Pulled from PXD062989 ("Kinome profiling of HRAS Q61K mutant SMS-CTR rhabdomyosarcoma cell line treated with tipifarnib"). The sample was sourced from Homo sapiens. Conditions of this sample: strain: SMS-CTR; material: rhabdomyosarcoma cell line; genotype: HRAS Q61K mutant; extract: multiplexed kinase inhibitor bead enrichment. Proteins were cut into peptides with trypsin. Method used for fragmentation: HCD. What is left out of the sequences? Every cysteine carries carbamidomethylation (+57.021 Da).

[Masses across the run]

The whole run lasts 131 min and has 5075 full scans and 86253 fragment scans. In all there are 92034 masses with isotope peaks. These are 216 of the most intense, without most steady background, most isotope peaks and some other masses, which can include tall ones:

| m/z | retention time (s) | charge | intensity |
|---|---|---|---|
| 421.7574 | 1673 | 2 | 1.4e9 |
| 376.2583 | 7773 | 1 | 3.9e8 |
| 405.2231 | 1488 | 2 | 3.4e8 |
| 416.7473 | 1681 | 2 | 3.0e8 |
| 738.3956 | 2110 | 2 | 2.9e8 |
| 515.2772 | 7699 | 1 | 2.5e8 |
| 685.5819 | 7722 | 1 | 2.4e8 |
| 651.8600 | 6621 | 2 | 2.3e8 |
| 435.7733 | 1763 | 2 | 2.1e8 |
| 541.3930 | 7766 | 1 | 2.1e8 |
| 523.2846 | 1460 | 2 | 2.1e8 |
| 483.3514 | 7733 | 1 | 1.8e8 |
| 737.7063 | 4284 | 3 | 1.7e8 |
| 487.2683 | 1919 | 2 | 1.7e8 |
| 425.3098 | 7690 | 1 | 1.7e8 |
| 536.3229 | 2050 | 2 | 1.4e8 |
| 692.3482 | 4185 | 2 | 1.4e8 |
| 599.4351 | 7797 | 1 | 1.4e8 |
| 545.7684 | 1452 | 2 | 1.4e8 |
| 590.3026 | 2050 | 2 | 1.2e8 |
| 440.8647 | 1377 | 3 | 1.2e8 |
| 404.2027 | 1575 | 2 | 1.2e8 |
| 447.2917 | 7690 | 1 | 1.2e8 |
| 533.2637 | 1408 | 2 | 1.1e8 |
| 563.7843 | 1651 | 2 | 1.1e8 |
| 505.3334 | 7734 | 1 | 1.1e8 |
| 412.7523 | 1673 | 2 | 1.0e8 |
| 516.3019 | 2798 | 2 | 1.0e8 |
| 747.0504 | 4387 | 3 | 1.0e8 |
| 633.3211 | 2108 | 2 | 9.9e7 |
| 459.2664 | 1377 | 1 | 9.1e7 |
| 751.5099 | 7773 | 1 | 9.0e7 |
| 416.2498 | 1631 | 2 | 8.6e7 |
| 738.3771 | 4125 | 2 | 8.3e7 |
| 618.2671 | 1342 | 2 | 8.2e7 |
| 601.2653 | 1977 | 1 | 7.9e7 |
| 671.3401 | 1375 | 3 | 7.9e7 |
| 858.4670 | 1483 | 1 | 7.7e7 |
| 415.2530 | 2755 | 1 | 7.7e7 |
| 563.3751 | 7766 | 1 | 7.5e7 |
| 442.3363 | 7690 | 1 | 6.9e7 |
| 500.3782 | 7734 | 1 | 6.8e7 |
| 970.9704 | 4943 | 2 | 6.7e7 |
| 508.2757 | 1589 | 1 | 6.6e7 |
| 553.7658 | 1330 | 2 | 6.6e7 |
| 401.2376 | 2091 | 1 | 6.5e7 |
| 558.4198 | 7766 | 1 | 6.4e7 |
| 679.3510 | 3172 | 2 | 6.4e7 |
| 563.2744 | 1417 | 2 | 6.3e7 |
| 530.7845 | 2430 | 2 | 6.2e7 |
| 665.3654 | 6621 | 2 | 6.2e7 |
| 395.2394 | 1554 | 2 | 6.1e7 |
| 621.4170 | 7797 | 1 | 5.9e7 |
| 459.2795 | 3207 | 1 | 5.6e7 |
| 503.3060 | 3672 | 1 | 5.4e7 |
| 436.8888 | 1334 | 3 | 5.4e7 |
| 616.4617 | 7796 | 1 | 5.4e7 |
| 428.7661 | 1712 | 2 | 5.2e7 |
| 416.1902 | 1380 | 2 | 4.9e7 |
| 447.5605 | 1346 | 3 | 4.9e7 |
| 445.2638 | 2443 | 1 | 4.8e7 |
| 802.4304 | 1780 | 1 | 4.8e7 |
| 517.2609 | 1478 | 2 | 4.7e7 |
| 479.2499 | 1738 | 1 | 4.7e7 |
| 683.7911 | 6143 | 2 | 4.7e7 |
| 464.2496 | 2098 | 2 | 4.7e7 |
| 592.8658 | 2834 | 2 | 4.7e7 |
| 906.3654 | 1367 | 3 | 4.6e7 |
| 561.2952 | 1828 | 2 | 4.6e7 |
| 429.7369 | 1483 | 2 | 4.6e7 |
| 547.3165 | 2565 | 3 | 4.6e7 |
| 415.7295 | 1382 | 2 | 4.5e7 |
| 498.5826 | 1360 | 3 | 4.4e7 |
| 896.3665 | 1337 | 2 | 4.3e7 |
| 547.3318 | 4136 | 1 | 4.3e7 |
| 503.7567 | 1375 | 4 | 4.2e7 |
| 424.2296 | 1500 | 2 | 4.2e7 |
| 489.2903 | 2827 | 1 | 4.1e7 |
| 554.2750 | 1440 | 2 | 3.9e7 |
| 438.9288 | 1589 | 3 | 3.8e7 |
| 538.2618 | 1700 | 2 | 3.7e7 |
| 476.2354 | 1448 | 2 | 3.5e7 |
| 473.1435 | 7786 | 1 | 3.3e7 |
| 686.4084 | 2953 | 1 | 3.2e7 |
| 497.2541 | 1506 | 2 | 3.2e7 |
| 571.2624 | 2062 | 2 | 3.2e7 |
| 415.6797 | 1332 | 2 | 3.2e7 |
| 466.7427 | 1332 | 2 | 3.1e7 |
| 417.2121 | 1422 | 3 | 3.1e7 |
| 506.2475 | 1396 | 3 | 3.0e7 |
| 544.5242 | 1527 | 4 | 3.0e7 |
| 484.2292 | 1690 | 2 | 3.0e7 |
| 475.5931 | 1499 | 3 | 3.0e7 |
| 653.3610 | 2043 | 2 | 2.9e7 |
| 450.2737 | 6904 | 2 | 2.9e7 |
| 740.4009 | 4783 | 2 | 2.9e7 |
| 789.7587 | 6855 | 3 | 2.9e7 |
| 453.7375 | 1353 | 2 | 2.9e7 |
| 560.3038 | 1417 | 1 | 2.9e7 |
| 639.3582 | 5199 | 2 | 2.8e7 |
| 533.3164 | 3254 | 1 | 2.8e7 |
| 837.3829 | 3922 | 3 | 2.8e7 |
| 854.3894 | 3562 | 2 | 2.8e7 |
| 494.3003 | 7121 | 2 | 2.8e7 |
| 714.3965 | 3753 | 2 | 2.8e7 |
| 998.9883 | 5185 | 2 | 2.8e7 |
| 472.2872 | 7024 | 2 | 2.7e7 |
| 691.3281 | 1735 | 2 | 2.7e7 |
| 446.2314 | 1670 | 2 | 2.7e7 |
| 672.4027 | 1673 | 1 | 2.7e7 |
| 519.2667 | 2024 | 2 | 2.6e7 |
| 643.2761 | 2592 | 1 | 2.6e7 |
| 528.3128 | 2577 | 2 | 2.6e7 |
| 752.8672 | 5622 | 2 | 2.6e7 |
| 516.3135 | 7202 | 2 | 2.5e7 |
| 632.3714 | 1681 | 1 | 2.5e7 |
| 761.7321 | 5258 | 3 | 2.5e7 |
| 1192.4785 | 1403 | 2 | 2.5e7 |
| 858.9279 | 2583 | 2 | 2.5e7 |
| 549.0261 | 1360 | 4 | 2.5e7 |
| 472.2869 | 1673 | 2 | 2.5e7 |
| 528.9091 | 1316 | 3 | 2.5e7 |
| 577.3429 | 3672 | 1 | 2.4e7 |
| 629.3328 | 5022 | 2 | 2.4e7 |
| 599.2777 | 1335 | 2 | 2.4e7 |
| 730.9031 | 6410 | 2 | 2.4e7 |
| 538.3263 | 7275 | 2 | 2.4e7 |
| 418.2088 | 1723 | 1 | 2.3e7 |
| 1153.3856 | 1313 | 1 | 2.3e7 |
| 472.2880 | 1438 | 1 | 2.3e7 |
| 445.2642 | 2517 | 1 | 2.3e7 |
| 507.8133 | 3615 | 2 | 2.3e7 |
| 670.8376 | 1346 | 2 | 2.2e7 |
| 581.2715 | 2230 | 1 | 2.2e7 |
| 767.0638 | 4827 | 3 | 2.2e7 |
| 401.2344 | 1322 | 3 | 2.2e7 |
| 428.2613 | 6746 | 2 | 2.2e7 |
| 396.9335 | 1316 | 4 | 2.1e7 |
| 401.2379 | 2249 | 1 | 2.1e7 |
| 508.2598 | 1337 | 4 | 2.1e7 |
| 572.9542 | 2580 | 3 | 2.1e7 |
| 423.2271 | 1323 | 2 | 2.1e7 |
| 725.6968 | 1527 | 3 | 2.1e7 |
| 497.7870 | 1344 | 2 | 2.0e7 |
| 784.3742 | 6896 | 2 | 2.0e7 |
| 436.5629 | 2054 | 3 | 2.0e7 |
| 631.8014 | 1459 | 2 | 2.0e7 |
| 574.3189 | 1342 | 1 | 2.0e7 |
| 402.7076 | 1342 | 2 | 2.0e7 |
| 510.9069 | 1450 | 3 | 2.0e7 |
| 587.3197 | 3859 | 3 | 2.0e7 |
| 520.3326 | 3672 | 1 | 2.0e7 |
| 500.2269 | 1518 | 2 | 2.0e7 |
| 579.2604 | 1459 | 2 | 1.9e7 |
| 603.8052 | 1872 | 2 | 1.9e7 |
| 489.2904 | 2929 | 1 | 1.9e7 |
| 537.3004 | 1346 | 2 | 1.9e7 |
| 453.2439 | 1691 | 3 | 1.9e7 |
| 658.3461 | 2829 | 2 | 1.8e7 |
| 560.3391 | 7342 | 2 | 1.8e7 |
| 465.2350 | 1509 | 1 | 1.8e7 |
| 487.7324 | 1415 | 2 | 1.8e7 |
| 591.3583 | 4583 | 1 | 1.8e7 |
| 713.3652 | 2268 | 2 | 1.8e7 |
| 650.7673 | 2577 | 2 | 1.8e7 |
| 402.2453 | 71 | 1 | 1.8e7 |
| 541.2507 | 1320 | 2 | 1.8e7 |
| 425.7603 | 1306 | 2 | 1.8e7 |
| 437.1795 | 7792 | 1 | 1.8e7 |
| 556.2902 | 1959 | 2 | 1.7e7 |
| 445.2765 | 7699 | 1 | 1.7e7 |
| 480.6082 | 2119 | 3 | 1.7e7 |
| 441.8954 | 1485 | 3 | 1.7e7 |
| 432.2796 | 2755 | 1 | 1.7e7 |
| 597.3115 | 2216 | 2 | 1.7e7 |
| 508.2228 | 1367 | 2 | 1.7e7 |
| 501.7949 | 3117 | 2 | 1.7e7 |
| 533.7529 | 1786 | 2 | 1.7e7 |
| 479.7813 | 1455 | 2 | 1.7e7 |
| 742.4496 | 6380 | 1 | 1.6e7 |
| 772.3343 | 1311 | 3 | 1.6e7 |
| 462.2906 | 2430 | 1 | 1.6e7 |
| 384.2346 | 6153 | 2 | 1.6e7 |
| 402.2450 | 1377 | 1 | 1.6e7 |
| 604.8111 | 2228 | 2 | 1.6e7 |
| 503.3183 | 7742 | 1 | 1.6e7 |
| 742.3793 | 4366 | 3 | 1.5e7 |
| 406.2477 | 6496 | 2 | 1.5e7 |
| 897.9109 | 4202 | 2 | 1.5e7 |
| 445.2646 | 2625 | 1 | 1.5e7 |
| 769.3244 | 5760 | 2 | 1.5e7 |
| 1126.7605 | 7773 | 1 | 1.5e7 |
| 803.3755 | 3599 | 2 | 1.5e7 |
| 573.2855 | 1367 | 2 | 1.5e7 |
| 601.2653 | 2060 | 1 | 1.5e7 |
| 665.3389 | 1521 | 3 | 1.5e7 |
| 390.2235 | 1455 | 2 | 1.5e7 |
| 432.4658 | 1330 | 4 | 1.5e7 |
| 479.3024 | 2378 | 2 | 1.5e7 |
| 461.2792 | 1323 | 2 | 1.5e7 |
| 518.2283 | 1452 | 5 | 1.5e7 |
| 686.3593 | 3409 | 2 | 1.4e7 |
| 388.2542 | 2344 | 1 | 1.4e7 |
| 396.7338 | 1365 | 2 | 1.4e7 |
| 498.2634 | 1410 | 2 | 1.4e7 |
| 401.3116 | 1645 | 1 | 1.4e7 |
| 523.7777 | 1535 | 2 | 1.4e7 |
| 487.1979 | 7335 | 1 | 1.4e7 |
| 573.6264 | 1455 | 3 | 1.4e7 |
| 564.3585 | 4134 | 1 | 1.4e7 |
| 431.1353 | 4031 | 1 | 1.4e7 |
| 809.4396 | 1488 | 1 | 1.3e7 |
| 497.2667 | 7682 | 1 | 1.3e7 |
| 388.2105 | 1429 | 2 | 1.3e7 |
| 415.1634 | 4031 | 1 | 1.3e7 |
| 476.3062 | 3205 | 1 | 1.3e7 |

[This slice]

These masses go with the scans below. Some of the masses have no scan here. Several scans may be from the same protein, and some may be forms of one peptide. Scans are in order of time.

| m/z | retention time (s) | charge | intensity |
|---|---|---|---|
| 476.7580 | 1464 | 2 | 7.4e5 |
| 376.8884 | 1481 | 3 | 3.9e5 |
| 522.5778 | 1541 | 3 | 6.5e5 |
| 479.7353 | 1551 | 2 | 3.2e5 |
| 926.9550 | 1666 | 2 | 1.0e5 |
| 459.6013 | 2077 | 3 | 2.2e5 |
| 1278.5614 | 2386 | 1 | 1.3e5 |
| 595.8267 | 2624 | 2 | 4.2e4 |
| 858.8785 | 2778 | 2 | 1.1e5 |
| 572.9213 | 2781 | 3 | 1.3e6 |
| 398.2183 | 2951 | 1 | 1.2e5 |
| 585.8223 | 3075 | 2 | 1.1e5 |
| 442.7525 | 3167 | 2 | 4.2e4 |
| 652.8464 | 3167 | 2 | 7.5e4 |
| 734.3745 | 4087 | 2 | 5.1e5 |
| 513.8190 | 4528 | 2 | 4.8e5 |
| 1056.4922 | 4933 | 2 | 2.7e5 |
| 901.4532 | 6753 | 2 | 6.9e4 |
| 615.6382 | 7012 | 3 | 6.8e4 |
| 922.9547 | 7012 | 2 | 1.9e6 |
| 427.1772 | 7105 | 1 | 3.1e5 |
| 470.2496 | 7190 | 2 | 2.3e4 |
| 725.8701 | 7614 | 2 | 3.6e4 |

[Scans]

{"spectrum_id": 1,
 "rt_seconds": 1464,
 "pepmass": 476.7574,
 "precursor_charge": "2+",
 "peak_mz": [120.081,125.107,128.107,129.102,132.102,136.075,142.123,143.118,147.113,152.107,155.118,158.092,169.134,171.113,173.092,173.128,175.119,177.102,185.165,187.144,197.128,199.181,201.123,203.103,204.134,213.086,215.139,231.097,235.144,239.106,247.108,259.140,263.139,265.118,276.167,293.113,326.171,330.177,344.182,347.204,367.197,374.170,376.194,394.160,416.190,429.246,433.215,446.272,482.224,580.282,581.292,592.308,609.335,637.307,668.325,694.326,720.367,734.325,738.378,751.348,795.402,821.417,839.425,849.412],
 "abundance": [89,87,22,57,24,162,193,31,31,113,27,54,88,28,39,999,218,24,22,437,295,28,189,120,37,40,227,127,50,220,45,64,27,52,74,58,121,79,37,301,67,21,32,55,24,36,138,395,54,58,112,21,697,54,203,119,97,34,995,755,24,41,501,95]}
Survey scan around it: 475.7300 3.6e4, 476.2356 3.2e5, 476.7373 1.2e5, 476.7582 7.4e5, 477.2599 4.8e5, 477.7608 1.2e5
Match: LTEYVATR - 99%
Source protein: Mitogen-activated protein kinase 1 (MAPK1, P28482) (or a close relative)
Peak assignments: 136.075 (Imm-Y), 143.118 (internal VA-CO), 158.092 (y_1-NH3), 171.113 (internal VA), 173.092 (internal AT), 175.119 (y_1), 187.144 (a_2), 197.128 (b_2-H2O), 203.103 (internal TE-CO), 213.086 (internal TE-H2O), 215.139 (b_2), 231.097 (internal TE), 235.144 (internal YV-CO), 259.140 (y_2-NH3), 263.139 (internal YV), 265.118 (internal EY-CO), 276.167 (y_2), 293.113 (internal EY), 326.171 (b_3-H2O), 330.177 (y_3-NH3), 344.182 (b_3), 347.204 (y_3), 394.160 (internal TEY), 429.246 (y_4-NH3), 446.272 (y_4), 592.308 (y_5-NH3), 609.335 (y_5), 720.367 (y_6-H2O), 738.378 (y_6), 821.417 (y_7-H2O), 839.425 (y_7)

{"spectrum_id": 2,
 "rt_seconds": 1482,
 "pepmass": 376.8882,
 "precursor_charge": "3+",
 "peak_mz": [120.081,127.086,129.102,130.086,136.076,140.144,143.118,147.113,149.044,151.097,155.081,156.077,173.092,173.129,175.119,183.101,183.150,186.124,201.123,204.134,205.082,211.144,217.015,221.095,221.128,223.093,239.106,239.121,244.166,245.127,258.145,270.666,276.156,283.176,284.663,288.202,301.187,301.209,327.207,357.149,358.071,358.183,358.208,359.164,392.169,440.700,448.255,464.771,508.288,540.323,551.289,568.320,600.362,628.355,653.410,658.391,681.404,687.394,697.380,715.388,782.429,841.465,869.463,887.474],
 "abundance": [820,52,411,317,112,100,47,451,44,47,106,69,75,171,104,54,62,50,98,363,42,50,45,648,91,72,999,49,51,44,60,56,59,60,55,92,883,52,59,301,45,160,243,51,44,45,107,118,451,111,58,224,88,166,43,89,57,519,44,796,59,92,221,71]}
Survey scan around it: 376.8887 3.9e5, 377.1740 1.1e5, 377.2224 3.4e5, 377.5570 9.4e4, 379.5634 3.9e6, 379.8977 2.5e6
Match: LSNRPIFPGK - 99%
Source protein: Mitogen-activated protein kinase 1 (MAPK1, P28482) (or a close relative)
Peak assignments: 120.081 (Imm-F), 129.102 (y_1-H2O), 130.086 (y_1-NH3), 147.113 (y_1), 151.097 (y_3++), 173.129 (a_2), 186.124 (y_2-H2O), 201.123 (b_2), 204.134 (y_2), 283.176 (y_3-H2O), 284.663 (b_5++), 301.187 (y_3), 358.183 (internal SNR), 448.255 (y_4), 464.771 (y_8++), 508.288 (y_9++), 540.323 (a_5), 551.289 (b_5-NH3), 568.320 (b_5), 653.410 (a_6), 658.391 (y_6), 681.404 (b_6)

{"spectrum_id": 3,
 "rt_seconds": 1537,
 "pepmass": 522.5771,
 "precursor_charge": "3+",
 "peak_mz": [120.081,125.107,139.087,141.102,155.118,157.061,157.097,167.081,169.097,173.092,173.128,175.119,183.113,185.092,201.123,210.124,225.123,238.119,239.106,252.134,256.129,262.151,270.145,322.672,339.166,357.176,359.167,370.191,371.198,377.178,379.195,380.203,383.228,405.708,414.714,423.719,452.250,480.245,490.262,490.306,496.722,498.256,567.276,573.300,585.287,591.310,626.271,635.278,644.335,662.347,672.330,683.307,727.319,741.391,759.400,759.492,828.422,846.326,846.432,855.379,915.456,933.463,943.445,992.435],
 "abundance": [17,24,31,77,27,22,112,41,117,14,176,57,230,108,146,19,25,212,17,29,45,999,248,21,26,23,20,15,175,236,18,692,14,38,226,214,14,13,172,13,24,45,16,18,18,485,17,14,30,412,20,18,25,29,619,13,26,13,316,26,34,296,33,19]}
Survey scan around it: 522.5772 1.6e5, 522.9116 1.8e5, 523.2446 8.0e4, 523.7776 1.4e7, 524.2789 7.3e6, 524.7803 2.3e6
Match: ISPFEHQTYCQR - 90%
Source protein: Mitogen-activated protein kinase 1 (MAPK1, P28482) (or a close relative)
Peak assignments: 120.081 (Imm-F), 173.128 (a_2), 175.119 (y_1), 183.113 (b_2-H2O), 201.123 (b_2), 496.722 (y_7++), 626.271 (y_4), 683.307 (y_10++), 727.319 (y_5), 855.379 (y_6), 992.435 (y_7)

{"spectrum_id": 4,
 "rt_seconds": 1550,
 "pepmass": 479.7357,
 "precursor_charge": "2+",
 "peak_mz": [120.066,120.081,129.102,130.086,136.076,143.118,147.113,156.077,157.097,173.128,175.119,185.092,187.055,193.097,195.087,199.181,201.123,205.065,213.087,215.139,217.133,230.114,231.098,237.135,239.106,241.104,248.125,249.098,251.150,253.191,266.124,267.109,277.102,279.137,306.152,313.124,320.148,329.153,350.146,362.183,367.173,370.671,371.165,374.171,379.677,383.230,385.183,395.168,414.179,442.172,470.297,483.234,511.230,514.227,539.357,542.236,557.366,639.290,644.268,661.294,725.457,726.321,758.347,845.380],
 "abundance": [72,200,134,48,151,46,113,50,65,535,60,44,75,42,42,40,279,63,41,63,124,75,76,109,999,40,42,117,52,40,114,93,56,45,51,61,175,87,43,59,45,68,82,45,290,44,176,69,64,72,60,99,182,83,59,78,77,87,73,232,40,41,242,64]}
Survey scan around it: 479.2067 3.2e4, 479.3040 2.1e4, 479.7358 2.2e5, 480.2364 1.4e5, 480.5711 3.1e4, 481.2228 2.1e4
Against scan 3, the neutral mass is about 607.25 Da lighter. Recurring here: that scan's b_2. Moved by the same mass, divided by the ion's charge: scan 3's y_5 to 120.066 (y_1 here), y_6 to 248.125 (y_2 here), y_7 to 385.183 (y_3 here), y_10++ to 379.677 (y_6++ here).
Match: ISPFEHQT - 99%
Source protein: Mitogen-activated protein kinase 1 (MAPK1, P28482) (or a close relative)
Peak assignments: 120.066 (y_1), 120.081 (Imm-F), 173.128 (a_2), 201.123 (b_2), 230.114 (y_2-H2O), 231.098 (y_2-NH3), 248.125 (y_2), 367.173 (y_3-H2O), 370.671 (y_6-H2O++), 371.165 (y_6-NH3++), 374.171 (internal PFE), 379.677 (y_6++), 385.183 (y_3), 395.168 (internal EHQ), 414.179 (internal FEH), 511.230 (internal PFEH), 514.227 (y_4), 542.236 (internal FEHQ), 639.290 (internal PFEHQ), 644.268 (y_5-NH3), 661.294 (y_5), 758.347 (y_6), 845.380 (y_7)

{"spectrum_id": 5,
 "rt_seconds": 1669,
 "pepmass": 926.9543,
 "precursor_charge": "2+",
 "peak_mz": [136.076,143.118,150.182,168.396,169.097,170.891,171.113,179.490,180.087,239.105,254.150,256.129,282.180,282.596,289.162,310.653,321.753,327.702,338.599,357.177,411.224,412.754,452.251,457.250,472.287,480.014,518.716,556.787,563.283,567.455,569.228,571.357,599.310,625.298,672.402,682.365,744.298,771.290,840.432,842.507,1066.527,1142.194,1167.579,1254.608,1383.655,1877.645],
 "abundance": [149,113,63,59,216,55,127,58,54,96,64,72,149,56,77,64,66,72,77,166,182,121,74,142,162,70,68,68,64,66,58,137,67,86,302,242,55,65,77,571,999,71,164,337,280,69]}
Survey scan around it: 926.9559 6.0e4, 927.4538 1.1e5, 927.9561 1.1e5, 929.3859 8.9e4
Match: TSPAIESTPEGTPQPAGGR - 99%
Source protein: Inositol polyphosphate multikinase (IPMK, Q8NFU5)
Peak assignments: 169.097 (internal PA), 256.129 (internal SPA), 282.180 (internal PAI), 289.162 (y_3), 357.177 (b_4), 411.224 (internal PAIE), 452.251 (b_5-H2O), 457.250 (y_5), 599.310 (b_6), 682.365 (y_7), 840.432 (y_9), 1066.527 (y_11), 1167.579 (y_12), 1254.608 (y_13), 1383.655 (y_14)

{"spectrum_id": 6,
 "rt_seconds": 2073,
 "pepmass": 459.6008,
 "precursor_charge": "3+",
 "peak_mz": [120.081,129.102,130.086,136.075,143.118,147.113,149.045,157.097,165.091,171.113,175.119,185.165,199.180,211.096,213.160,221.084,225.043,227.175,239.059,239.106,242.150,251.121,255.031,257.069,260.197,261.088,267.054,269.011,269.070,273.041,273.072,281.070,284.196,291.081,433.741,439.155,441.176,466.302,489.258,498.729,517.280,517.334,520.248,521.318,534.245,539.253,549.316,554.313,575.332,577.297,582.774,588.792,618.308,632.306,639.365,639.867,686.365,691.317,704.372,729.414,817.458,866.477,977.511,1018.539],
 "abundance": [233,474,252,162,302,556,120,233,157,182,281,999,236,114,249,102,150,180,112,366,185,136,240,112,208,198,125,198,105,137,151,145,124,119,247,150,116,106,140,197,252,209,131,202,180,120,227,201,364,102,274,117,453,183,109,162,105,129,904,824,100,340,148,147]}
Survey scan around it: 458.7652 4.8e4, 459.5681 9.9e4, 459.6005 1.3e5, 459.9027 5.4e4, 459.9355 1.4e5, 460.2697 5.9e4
Match: VGILQHPDGTVLK - 99%
Source protein: Inositol polyphosphate multikinase (IPMK, Q8NFU5)
Peak assignments: 129.102 (a_2), 130.086 (y_1-NH3), 147.113 (y_1), 157.097 (b_2), 260.197 (y_2), 284.196 (internal GIL), 433.741 (y_8++), 489.258 (y_9-NH3++), 517.334 (y_5), 554.313 (y_10++), 639.365 (y_12++), 639.867 (y_12++ M+1), 729.414 (y_7), 866.477 (y_8), 977.511 (y_9-NH3), 1018.539 (b_10)

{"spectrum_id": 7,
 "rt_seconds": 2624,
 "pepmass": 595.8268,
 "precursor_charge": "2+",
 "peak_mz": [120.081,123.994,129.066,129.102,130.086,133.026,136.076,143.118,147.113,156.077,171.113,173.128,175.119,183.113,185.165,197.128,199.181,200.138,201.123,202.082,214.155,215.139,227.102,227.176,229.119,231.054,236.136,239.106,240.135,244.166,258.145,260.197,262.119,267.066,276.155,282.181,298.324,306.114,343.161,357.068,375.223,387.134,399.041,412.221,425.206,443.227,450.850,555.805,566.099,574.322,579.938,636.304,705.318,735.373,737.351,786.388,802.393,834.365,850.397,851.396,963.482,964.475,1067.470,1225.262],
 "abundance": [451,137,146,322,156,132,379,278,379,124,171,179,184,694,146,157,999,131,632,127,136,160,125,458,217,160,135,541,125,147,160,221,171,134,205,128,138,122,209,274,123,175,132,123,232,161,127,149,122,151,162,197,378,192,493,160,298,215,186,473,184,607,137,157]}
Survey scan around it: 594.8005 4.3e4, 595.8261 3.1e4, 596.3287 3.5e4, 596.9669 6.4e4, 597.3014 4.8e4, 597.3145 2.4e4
Match: LLLNTTCDLK - 50%; or LLINTTCDLK - 50%
Source protein: Mitogen-activated protein kinase 1 (MAPK1, P28482) (or a close relative)
Peak assignments, taking the likeliest candidate: 129.102 (y_1-H2O), 130.086 (y_1-NH3), 147.113 (y_1), 199.181 (a_2), 227.176 (b_2), 260.197 (y_2), 375.223 (y_3), 636.304 (y_5), 737.351 (y_6), 834.365 (y_7-NH3), 851.396 (y_7), 964.475 (y_8)

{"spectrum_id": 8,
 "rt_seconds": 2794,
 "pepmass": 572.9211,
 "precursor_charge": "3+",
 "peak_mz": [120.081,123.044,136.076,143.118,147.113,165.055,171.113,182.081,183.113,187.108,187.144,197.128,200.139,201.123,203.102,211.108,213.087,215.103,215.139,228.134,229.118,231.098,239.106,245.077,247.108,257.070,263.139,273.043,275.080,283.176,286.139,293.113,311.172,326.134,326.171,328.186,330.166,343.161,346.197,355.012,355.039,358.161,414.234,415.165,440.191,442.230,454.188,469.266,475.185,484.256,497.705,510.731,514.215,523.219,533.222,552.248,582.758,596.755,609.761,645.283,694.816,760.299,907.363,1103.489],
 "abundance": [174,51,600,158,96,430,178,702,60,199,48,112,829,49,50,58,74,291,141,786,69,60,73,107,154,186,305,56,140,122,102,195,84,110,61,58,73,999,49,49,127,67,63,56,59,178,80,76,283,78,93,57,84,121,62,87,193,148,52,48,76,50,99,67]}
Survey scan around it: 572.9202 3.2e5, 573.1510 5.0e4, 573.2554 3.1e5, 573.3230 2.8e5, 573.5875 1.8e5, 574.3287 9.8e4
Match: VADPDHDHTGFLTEY - 85%
Source protein: Mitogen-activated protein kinase 1 (MAPK1, P28482)
Peak assignments: 120.081 (Imm-F), 136.076 (Imm-Y), 143.118 (a_2), 171.113 (b_2), 182.081 (y_1), 286.139 (b_3), 293.113 (y_2-H2O), 514.215 (b_10-H2O++), 523.219 (b_10++), 596.755 (b_11++), 694.816 (b_13-H2O++)

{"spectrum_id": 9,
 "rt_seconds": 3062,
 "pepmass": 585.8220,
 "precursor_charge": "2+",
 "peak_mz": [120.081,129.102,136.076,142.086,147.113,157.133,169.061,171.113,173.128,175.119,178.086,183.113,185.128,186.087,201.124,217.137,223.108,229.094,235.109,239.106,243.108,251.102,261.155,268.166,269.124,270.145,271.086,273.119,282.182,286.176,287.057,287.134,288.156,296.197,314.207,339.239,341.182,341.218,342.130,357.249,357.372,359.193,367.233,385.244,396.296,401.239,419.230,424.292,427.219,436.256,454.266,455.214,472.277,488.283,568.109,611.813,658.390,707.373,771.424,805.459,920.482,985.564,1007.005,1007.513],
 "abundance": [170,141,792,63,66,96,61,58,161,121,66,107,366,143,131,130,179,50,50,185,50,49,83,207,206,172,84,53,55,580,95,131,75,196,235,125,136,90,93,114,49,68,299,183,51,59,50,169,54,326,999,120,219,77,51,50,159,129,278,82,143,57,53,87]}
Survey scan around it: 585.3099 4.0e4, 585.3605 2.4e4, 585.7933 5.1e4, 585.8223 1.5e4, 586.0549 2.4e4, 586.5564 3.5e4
Match: GQTIPEDILGK - 90%
Source protein: Dual specificity mitogen-activated protein kinase kinase 6 (MAP2K6, P52564)
Peak assignments: 129.102 (y_1-H2O), 147.113 (y_1), 169.061 (b_2-NH3), 186.087 (b_2), 269.124 (b_3-H2O), 287.134 (b_3), 771.424 (y_7), 985.564 (y_9), 1007.513 (b_10-NH3)

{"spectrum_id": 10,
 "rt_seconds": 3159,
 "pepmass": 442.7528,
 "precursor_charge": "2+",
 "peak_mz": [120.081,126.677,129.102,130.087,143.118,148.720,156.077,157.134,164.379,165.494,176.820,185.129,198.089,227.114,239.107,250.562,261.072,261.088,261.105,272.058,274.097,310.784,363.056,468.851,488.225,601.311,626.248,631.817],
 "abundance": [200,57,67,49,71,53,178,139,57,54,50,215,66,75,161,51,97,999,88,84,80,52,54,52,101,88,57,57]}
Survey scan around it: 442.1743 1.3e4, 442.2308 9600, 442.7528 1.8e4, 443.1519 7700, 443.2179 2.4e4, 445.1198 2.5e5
Match: ALVLGGFAH - 99%
Source protein: Exportin-4 (XPO4, Q9C0E2)
Peak assignments: 120.081 (Imm-F), 156.077 (y_1), 157.134 (a_2), 185.129 (b_2), 227.114 (y_2), 488.225 (y_5), 601.311 (y_6)

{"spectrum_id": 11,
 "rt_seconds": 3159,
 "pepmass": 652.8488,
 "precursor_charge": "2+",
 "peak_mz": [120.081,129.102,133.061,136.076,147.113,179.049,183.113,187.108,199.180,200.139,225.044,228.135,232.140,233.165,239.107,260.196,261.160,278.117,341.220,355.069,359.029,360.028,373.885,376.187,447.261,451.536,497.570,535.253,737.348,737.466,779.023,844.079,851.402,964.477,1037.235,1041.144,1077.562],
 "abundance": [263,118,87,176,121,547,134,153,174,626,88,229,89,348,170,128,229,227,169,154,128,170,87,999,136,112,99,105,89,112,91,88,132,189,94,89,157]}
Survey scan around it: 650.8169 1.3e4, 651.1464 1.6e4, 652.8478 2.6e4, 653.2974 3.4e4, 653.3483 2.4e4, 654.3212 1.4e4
Match: NLLLNTTCDLK - 50%; or NLLINTTCDLK - 50%
Source protein: Mitogen-activated protein kinase 1 (MAPK1, P28482) (or a close relative)
Peak assignments, taking the likeliest candidate: 129.102 (y_1-H2O), 147.113 (y_1), 200.139 (a_2), 228.135 (b_2), 260.196 (y_2), 341.220 (b_3), 535.253 (y_4), 737.348 (y_6), 851.402 (y_7), 964.477 (y_8), 1077.562 (y_9)

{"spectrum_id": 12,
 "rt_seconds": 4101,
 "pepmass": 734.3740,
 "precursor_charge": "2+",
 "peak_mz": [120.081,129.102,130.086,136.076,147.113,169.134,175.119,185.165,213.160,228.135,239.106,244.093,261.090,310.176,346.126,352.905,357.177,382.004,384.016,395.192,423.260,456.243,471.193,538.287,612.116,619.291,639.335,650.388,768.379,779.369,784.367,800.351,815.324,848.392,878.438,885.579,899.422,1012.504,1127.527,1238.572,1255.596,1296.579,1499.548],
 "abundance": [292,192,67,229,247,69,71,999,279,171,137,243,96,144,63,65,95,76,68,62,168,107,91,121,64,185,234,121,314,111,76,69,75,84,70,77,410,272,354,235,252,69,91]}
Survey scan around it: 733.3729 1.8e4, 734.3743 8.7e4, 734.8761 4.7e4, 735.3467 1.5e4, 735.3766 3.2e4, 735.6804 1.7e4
Match: IVQDLMETDLYK - 99%
Source protein: Mitogen-activated protein kinase 1 (MAPK1, P28482) (or a close relative)
Peak assignments: 129.102 (y_1-H2O), 130.086 (y_1-NH3), 136.076 (Imm-Y), 147.113 (y_1), 185.165 (a_2), 213.160 (b_2), 228.135 (internal VQ), 244.093 (internal QD), 261.090 (internal ME), 310.176 (y_2), 346.126 (internal ETD), 357.177 (internal QDL), 423.260 (y_3), 456.243 (b_4), 538.287 (y_4), 619.291 (y_10-H2O++), 639.335 (y_5), 768.379 (y_6), 899.422 (y_7), 1012.504 (y_8), 1127.527 (y_9), 1238.572 (y_10-NH3), 1255.596 (y_10)

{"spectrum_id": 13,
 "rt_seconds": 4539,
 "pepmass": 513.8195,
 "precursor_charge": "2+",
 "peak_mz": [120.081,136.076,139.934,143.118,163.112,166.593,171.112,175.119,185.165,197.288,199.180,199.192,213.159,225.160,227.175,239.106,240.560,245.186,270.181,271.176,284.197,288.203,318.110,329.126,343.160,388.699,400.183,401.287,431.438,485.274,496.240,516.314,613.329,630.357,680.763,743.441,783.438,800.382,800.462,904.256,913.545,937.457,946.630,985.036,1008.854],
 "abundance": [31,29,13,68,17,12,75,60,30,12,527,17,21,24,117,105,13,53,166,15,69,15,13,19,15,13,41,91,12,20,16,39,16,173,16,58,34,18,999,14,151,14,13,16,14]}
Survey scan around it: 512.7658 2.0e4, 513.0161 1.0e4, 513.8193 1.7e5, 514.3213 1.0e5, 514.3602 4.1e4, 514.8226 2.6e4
Match: IIGINDIIR - 99%
Source protein: Mitogen-activated protein kinase 1 (MAPK1, P28482)
Peak assignments: 143.118 (internal IG-CO), 171.112 (internal IG), 175.119 (y_1), 199.180 (a_2), 227.175 (b_2), 271.176 (y_2-NH3), 284.197 (b_3), 288.203 (y_2), 343.160 (internal IND), 400.183 (internal GIND), 401.287 (y_3), 516.314 (y_4), 613.329 (y_5-NH3), 630.357 (y_5), 743.441 (y_6), 783.438 (y_7-NH3), 800.462 (y_7), 913.545 (y_8)

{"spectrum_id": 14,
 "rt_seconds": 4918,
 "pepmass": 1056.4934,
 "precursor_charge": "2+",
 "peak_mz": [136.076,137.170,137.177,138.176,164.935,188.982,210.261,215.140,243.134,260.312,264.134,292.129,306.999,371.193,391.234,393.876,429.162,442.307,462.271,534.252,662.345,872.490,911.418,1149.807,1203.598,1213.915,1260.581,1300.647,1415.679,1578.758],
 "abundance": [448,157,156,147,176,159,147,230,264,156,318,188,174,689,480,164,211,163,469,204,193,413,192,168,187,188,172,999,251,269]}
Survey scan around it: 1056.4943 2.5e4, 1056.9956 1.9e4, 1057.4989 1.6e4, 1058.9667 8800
Match: LEQYYDPSDEPIAEAPFK - 99%
Source protein: Mitogen-activated protein kinase 1 (MAPK1, P28482)
Peak assignments: 136.076 (Imm-Y), 215.140 (a_2), 243.134 (b_2), 264.134 (internal QY-CO), 292.129 (internal QY), 371.193 (b_3), 391.234 (y_3), 429.162 (internal PSDE), 462.271 (y_4), 534.252 (b_4), 662.345 (y_6), 872.490 (y_8), 1203.598 (y_11), 1300.647 (y_12), 1415.679 (y_13)

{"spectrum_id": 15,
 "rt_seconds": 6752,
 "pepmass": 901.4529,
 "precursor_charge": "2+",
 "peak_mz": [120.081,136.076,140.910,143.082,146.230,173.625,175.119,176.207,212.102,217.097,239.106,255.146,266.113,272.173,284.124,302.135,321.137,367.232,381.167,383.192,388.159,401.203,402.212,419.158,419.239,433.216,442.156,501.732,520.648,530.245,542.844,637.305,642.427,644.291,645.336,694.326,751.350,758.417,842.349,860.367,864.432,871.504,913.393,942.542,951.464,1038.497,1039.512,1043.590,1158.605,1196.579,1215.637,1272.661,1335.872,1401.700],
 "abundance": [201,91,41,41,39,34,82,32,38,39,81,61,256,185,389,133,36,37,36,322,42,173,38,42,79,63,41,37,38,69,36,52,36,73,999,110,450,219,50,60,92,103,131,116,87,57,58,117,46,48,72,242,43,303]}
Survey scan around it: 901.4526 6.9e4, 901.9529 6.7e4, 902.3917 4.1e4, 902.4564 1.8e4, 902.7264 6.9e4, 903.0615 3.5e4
Match: (+42.01)-ASTVEGGDTALLPEFPR - 99%
Source protein: Peroxisomal acyl-coenzyme A oxidase 3 (ACOX3, O15254)
Peak assignments: 120.081 (Imm-F), 175.119 (y_1), 255.146 (y_2-NH3), 272.173 (y_2), 284.124 (b_3-H2O), 302.135 (b_3), 383.192 (b_4-H2O), 401.203 (b_4), 402.212 (y_3-NH3), 419.239 (y_3), 530.245 (b_5), 644.291 (b_7), 645.336 (y_5), 758.417 (y_6), 842.349 (b_9-H2O), 860.367 (b_9), 871.504 (y_7), 913.393 (b_10-H2O), 942.542 (y_8), 1043.590 (y_9), 1158.605 (y_10), 1215.637 (y_11), 1272.661 (y_12), 1401.700 (y_13)
Likely also present: GGGGSFGYSYGGGSGGGFSASSLGGGFGGGSR, 3+, precursor 902.39. Ions: 433.216 (y_5), 637.305 (y_7), 694.326 (y_8), 751.350 (y_9), 864.432 (y_10), 951.464 (y_11), 1038.497 (y_12)

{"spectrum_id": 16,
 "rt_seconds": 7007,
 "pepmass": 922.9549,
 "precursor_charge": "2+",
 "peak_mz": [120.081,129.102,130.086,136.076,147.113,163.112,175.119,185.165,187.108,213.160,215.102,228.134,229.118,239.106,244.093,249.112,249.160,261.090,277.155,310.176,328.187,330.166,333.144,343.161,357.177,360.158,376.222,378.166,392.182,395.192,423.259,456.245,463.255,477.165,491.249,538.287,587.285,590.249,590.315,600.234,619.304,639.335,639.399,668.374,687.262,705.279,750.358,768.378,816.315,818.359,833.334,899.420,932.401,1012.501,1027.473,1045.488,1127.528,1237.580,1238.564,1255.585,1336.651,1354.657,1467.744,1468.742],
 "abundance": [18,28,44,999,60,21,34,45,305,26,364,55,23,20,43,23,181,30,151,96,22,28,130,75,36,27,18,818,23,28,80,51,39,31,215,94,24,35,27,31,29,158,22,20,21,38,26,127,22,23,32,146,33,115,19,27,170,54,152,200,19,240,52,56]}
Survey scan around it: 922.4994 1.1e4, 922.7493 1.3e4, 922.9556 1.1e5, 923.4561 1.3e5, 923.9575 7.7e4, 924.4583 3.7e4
Relative to scan 12, the neutral mass is about 377.16 Da heavier. Recurring here: scan 12's y_3, y_4, y_5, y_6, y_7, y_8, y_9 and y_10. Moved by the same mass: that scan's b_2 to 590.315 (b_5 here).
Match: DVYIVQDLMETDLYK - 99%
Source protein: Mitogen-activated protein kinase 1 (MAPK1, P28482) (or a close relative)
Peak assignments: 129.102 (y_1-H2O), 130.086 (y_1-NH3), 136.076 (Imm-Y), 147.113 (y_1), 185.165 (internal IV-CO), 187.108 (a_2), 213.160 (internal IV), 215.102 (b_2), 228.134 (internal VQ), 229.118 (internal DL), 244.093 (internal QD), 249.160 (internal YI-CO), 261.090 (internal ME), 277.155 (internal YI), 310.176 (y_2), 330.166 (internal TDL), 343.161 (internal VQD), 357.177 (internal QDL), 360.158 (b_3-H2O), 376.222 (internal VYI), 378.166 (b_3), 392.182 (internal DLY), 423.259 (y_3), 456.245 (internal IVQD), 463.255 (a_4), 477.165 (internal METD), 491.249 (b_4), 538.287 (y_4), 590.315 (b_5), 639.335 (y_5), 768.378 (y_6), 899.420 (y_7), 1012.501 (y_8), 1127.528 (y_9), 1237.580 (y_10-H2O), 1238.564 (y_10-NH3), 1255.585 (y_10), 1336.651 (y_11-H2O), 1354.657 (y_11), 1467.744 (y_12), 1468.742 (y_12 M+1)

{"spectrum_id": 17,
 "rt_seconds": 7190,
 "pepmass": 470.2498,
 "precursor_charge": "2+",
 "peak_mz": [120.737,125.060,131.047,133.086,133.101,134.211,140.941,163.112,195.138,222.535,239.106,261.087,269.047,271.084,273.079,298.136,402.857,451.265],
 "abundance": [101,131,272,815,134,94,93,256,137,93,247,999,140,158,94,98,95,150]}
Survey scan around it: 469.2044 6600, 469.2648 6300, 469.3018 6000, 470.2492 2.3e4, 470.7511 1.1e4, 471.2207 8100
Match: unidentified

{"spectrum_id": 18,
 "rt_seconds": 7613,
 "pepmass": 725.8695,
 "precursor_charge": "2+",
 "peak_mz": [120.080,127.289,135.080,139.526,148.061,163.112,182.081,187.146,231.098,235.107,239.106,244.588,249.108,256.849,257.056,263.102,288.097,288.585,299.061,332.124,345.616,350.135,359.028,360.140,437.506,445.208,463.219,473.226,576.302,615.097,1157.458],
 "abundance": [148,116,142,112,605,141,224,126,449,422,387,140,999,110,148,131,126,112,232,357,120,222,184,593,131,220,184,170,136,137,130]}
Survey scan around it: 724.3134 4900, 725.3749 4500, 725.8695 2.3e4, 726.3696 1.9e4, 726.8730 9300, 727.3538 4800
Match: DFSLILDDVAITE - 99%
Source protein: Prohibitin-2 (PHB2, Q99623)
Peak assignments: 120.080 (Imm-F), 148.061 (y_1), 231.098 (y_2-H2O), 235.107 (a_2), 249.108 (y_2), 263.102 (b_2), 332.124 (b_3-H2O), 350.135 (b_3), 445.208 (b_4-H2O), 463.219 (b_4), 576.302 (b_5)

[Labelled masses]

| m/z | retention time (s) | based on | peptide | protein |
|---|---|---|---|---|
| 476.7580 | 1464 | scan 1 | LTEYVATR | MAPK1 (or a close relative) |
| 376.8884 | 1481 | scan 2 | LSNRPIFPGK | MAPK1 (or a close relative) |
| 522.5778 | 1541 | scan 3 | ISPFEHQTYCQR | MAPK1 (or a close relative) |
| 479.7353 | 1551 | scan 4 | ISPFEHQT | MAPK1 (or a close relative) |
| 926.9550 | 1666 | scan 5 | TSPAIESTPEGTPQPAGGR | IPMK |
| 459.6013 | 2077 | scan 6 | VGILQHPDGTVLK | IPMK |
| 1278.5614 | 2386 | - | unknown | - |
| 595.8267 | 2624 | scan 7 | LLLNTTCDLK (I or L uncertain) | MAPK1 (or a close relative) |
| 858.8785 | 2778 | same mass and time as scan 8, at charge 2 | VADPDHDHTGFLTEY | MAPK1 |
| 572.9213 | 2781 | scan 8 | VADPDHDHTGFLTEY | MAPK1 |
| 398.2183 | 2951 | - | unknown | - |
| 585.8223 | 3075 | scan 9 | GQTIPEDILGK | MAP2K6 |
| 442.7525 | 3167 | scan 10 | ALVLGGFAH | XPO4 |
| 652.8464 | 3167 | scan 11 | NLLLNTTCDLK (I or L uncertain) | MAPK1 (or a close relative) |
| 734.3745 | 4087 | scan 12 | IVQDLMETDLYK | MAPK1 (or a close relative) |
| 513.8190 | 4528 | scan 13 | IIGINDIIR | MAPK1 |
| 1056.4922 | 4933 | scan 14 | LEQYYDPSDEPIAEAPFK | MAPK1 |
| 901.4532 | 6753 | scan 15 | (+42.01)-ASTVEGGDTALLPEFPR | ACOX3 |
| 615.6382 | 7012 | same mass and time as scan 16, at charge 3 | DVYIVQDLMETDLYK | MAPK1 (or a close relative) |
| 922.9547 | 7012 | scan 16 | DVYIVQDLMETDLYK | MAPK1 (or a close relative) |
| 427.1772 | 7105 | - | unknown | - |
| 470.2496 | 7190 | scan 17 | unknown | - |
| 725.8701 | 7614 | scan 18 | DFSLILDDVAITE | PHB2 |

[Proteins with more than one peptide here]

- Scans 1, 2, 3, 4, 7, 8, 11, 12, 13, 14 and 16: 11 peptides of Mitogen-activated protein kinase 1 (MAPK1, P28482). These scans cover residues 56-67, 83-91, 100-114, 154-164, 173-191, 222-231 and 313-330 of its 360 residues. 8 of the peptides could also come from a close relative.
- Scans 5 and 6: 2 peptides of Inositol polyphosphate multikinase (IPMK, Q8NFU5). These scans cover residues 21-39 and 63-75 of its 416 residues.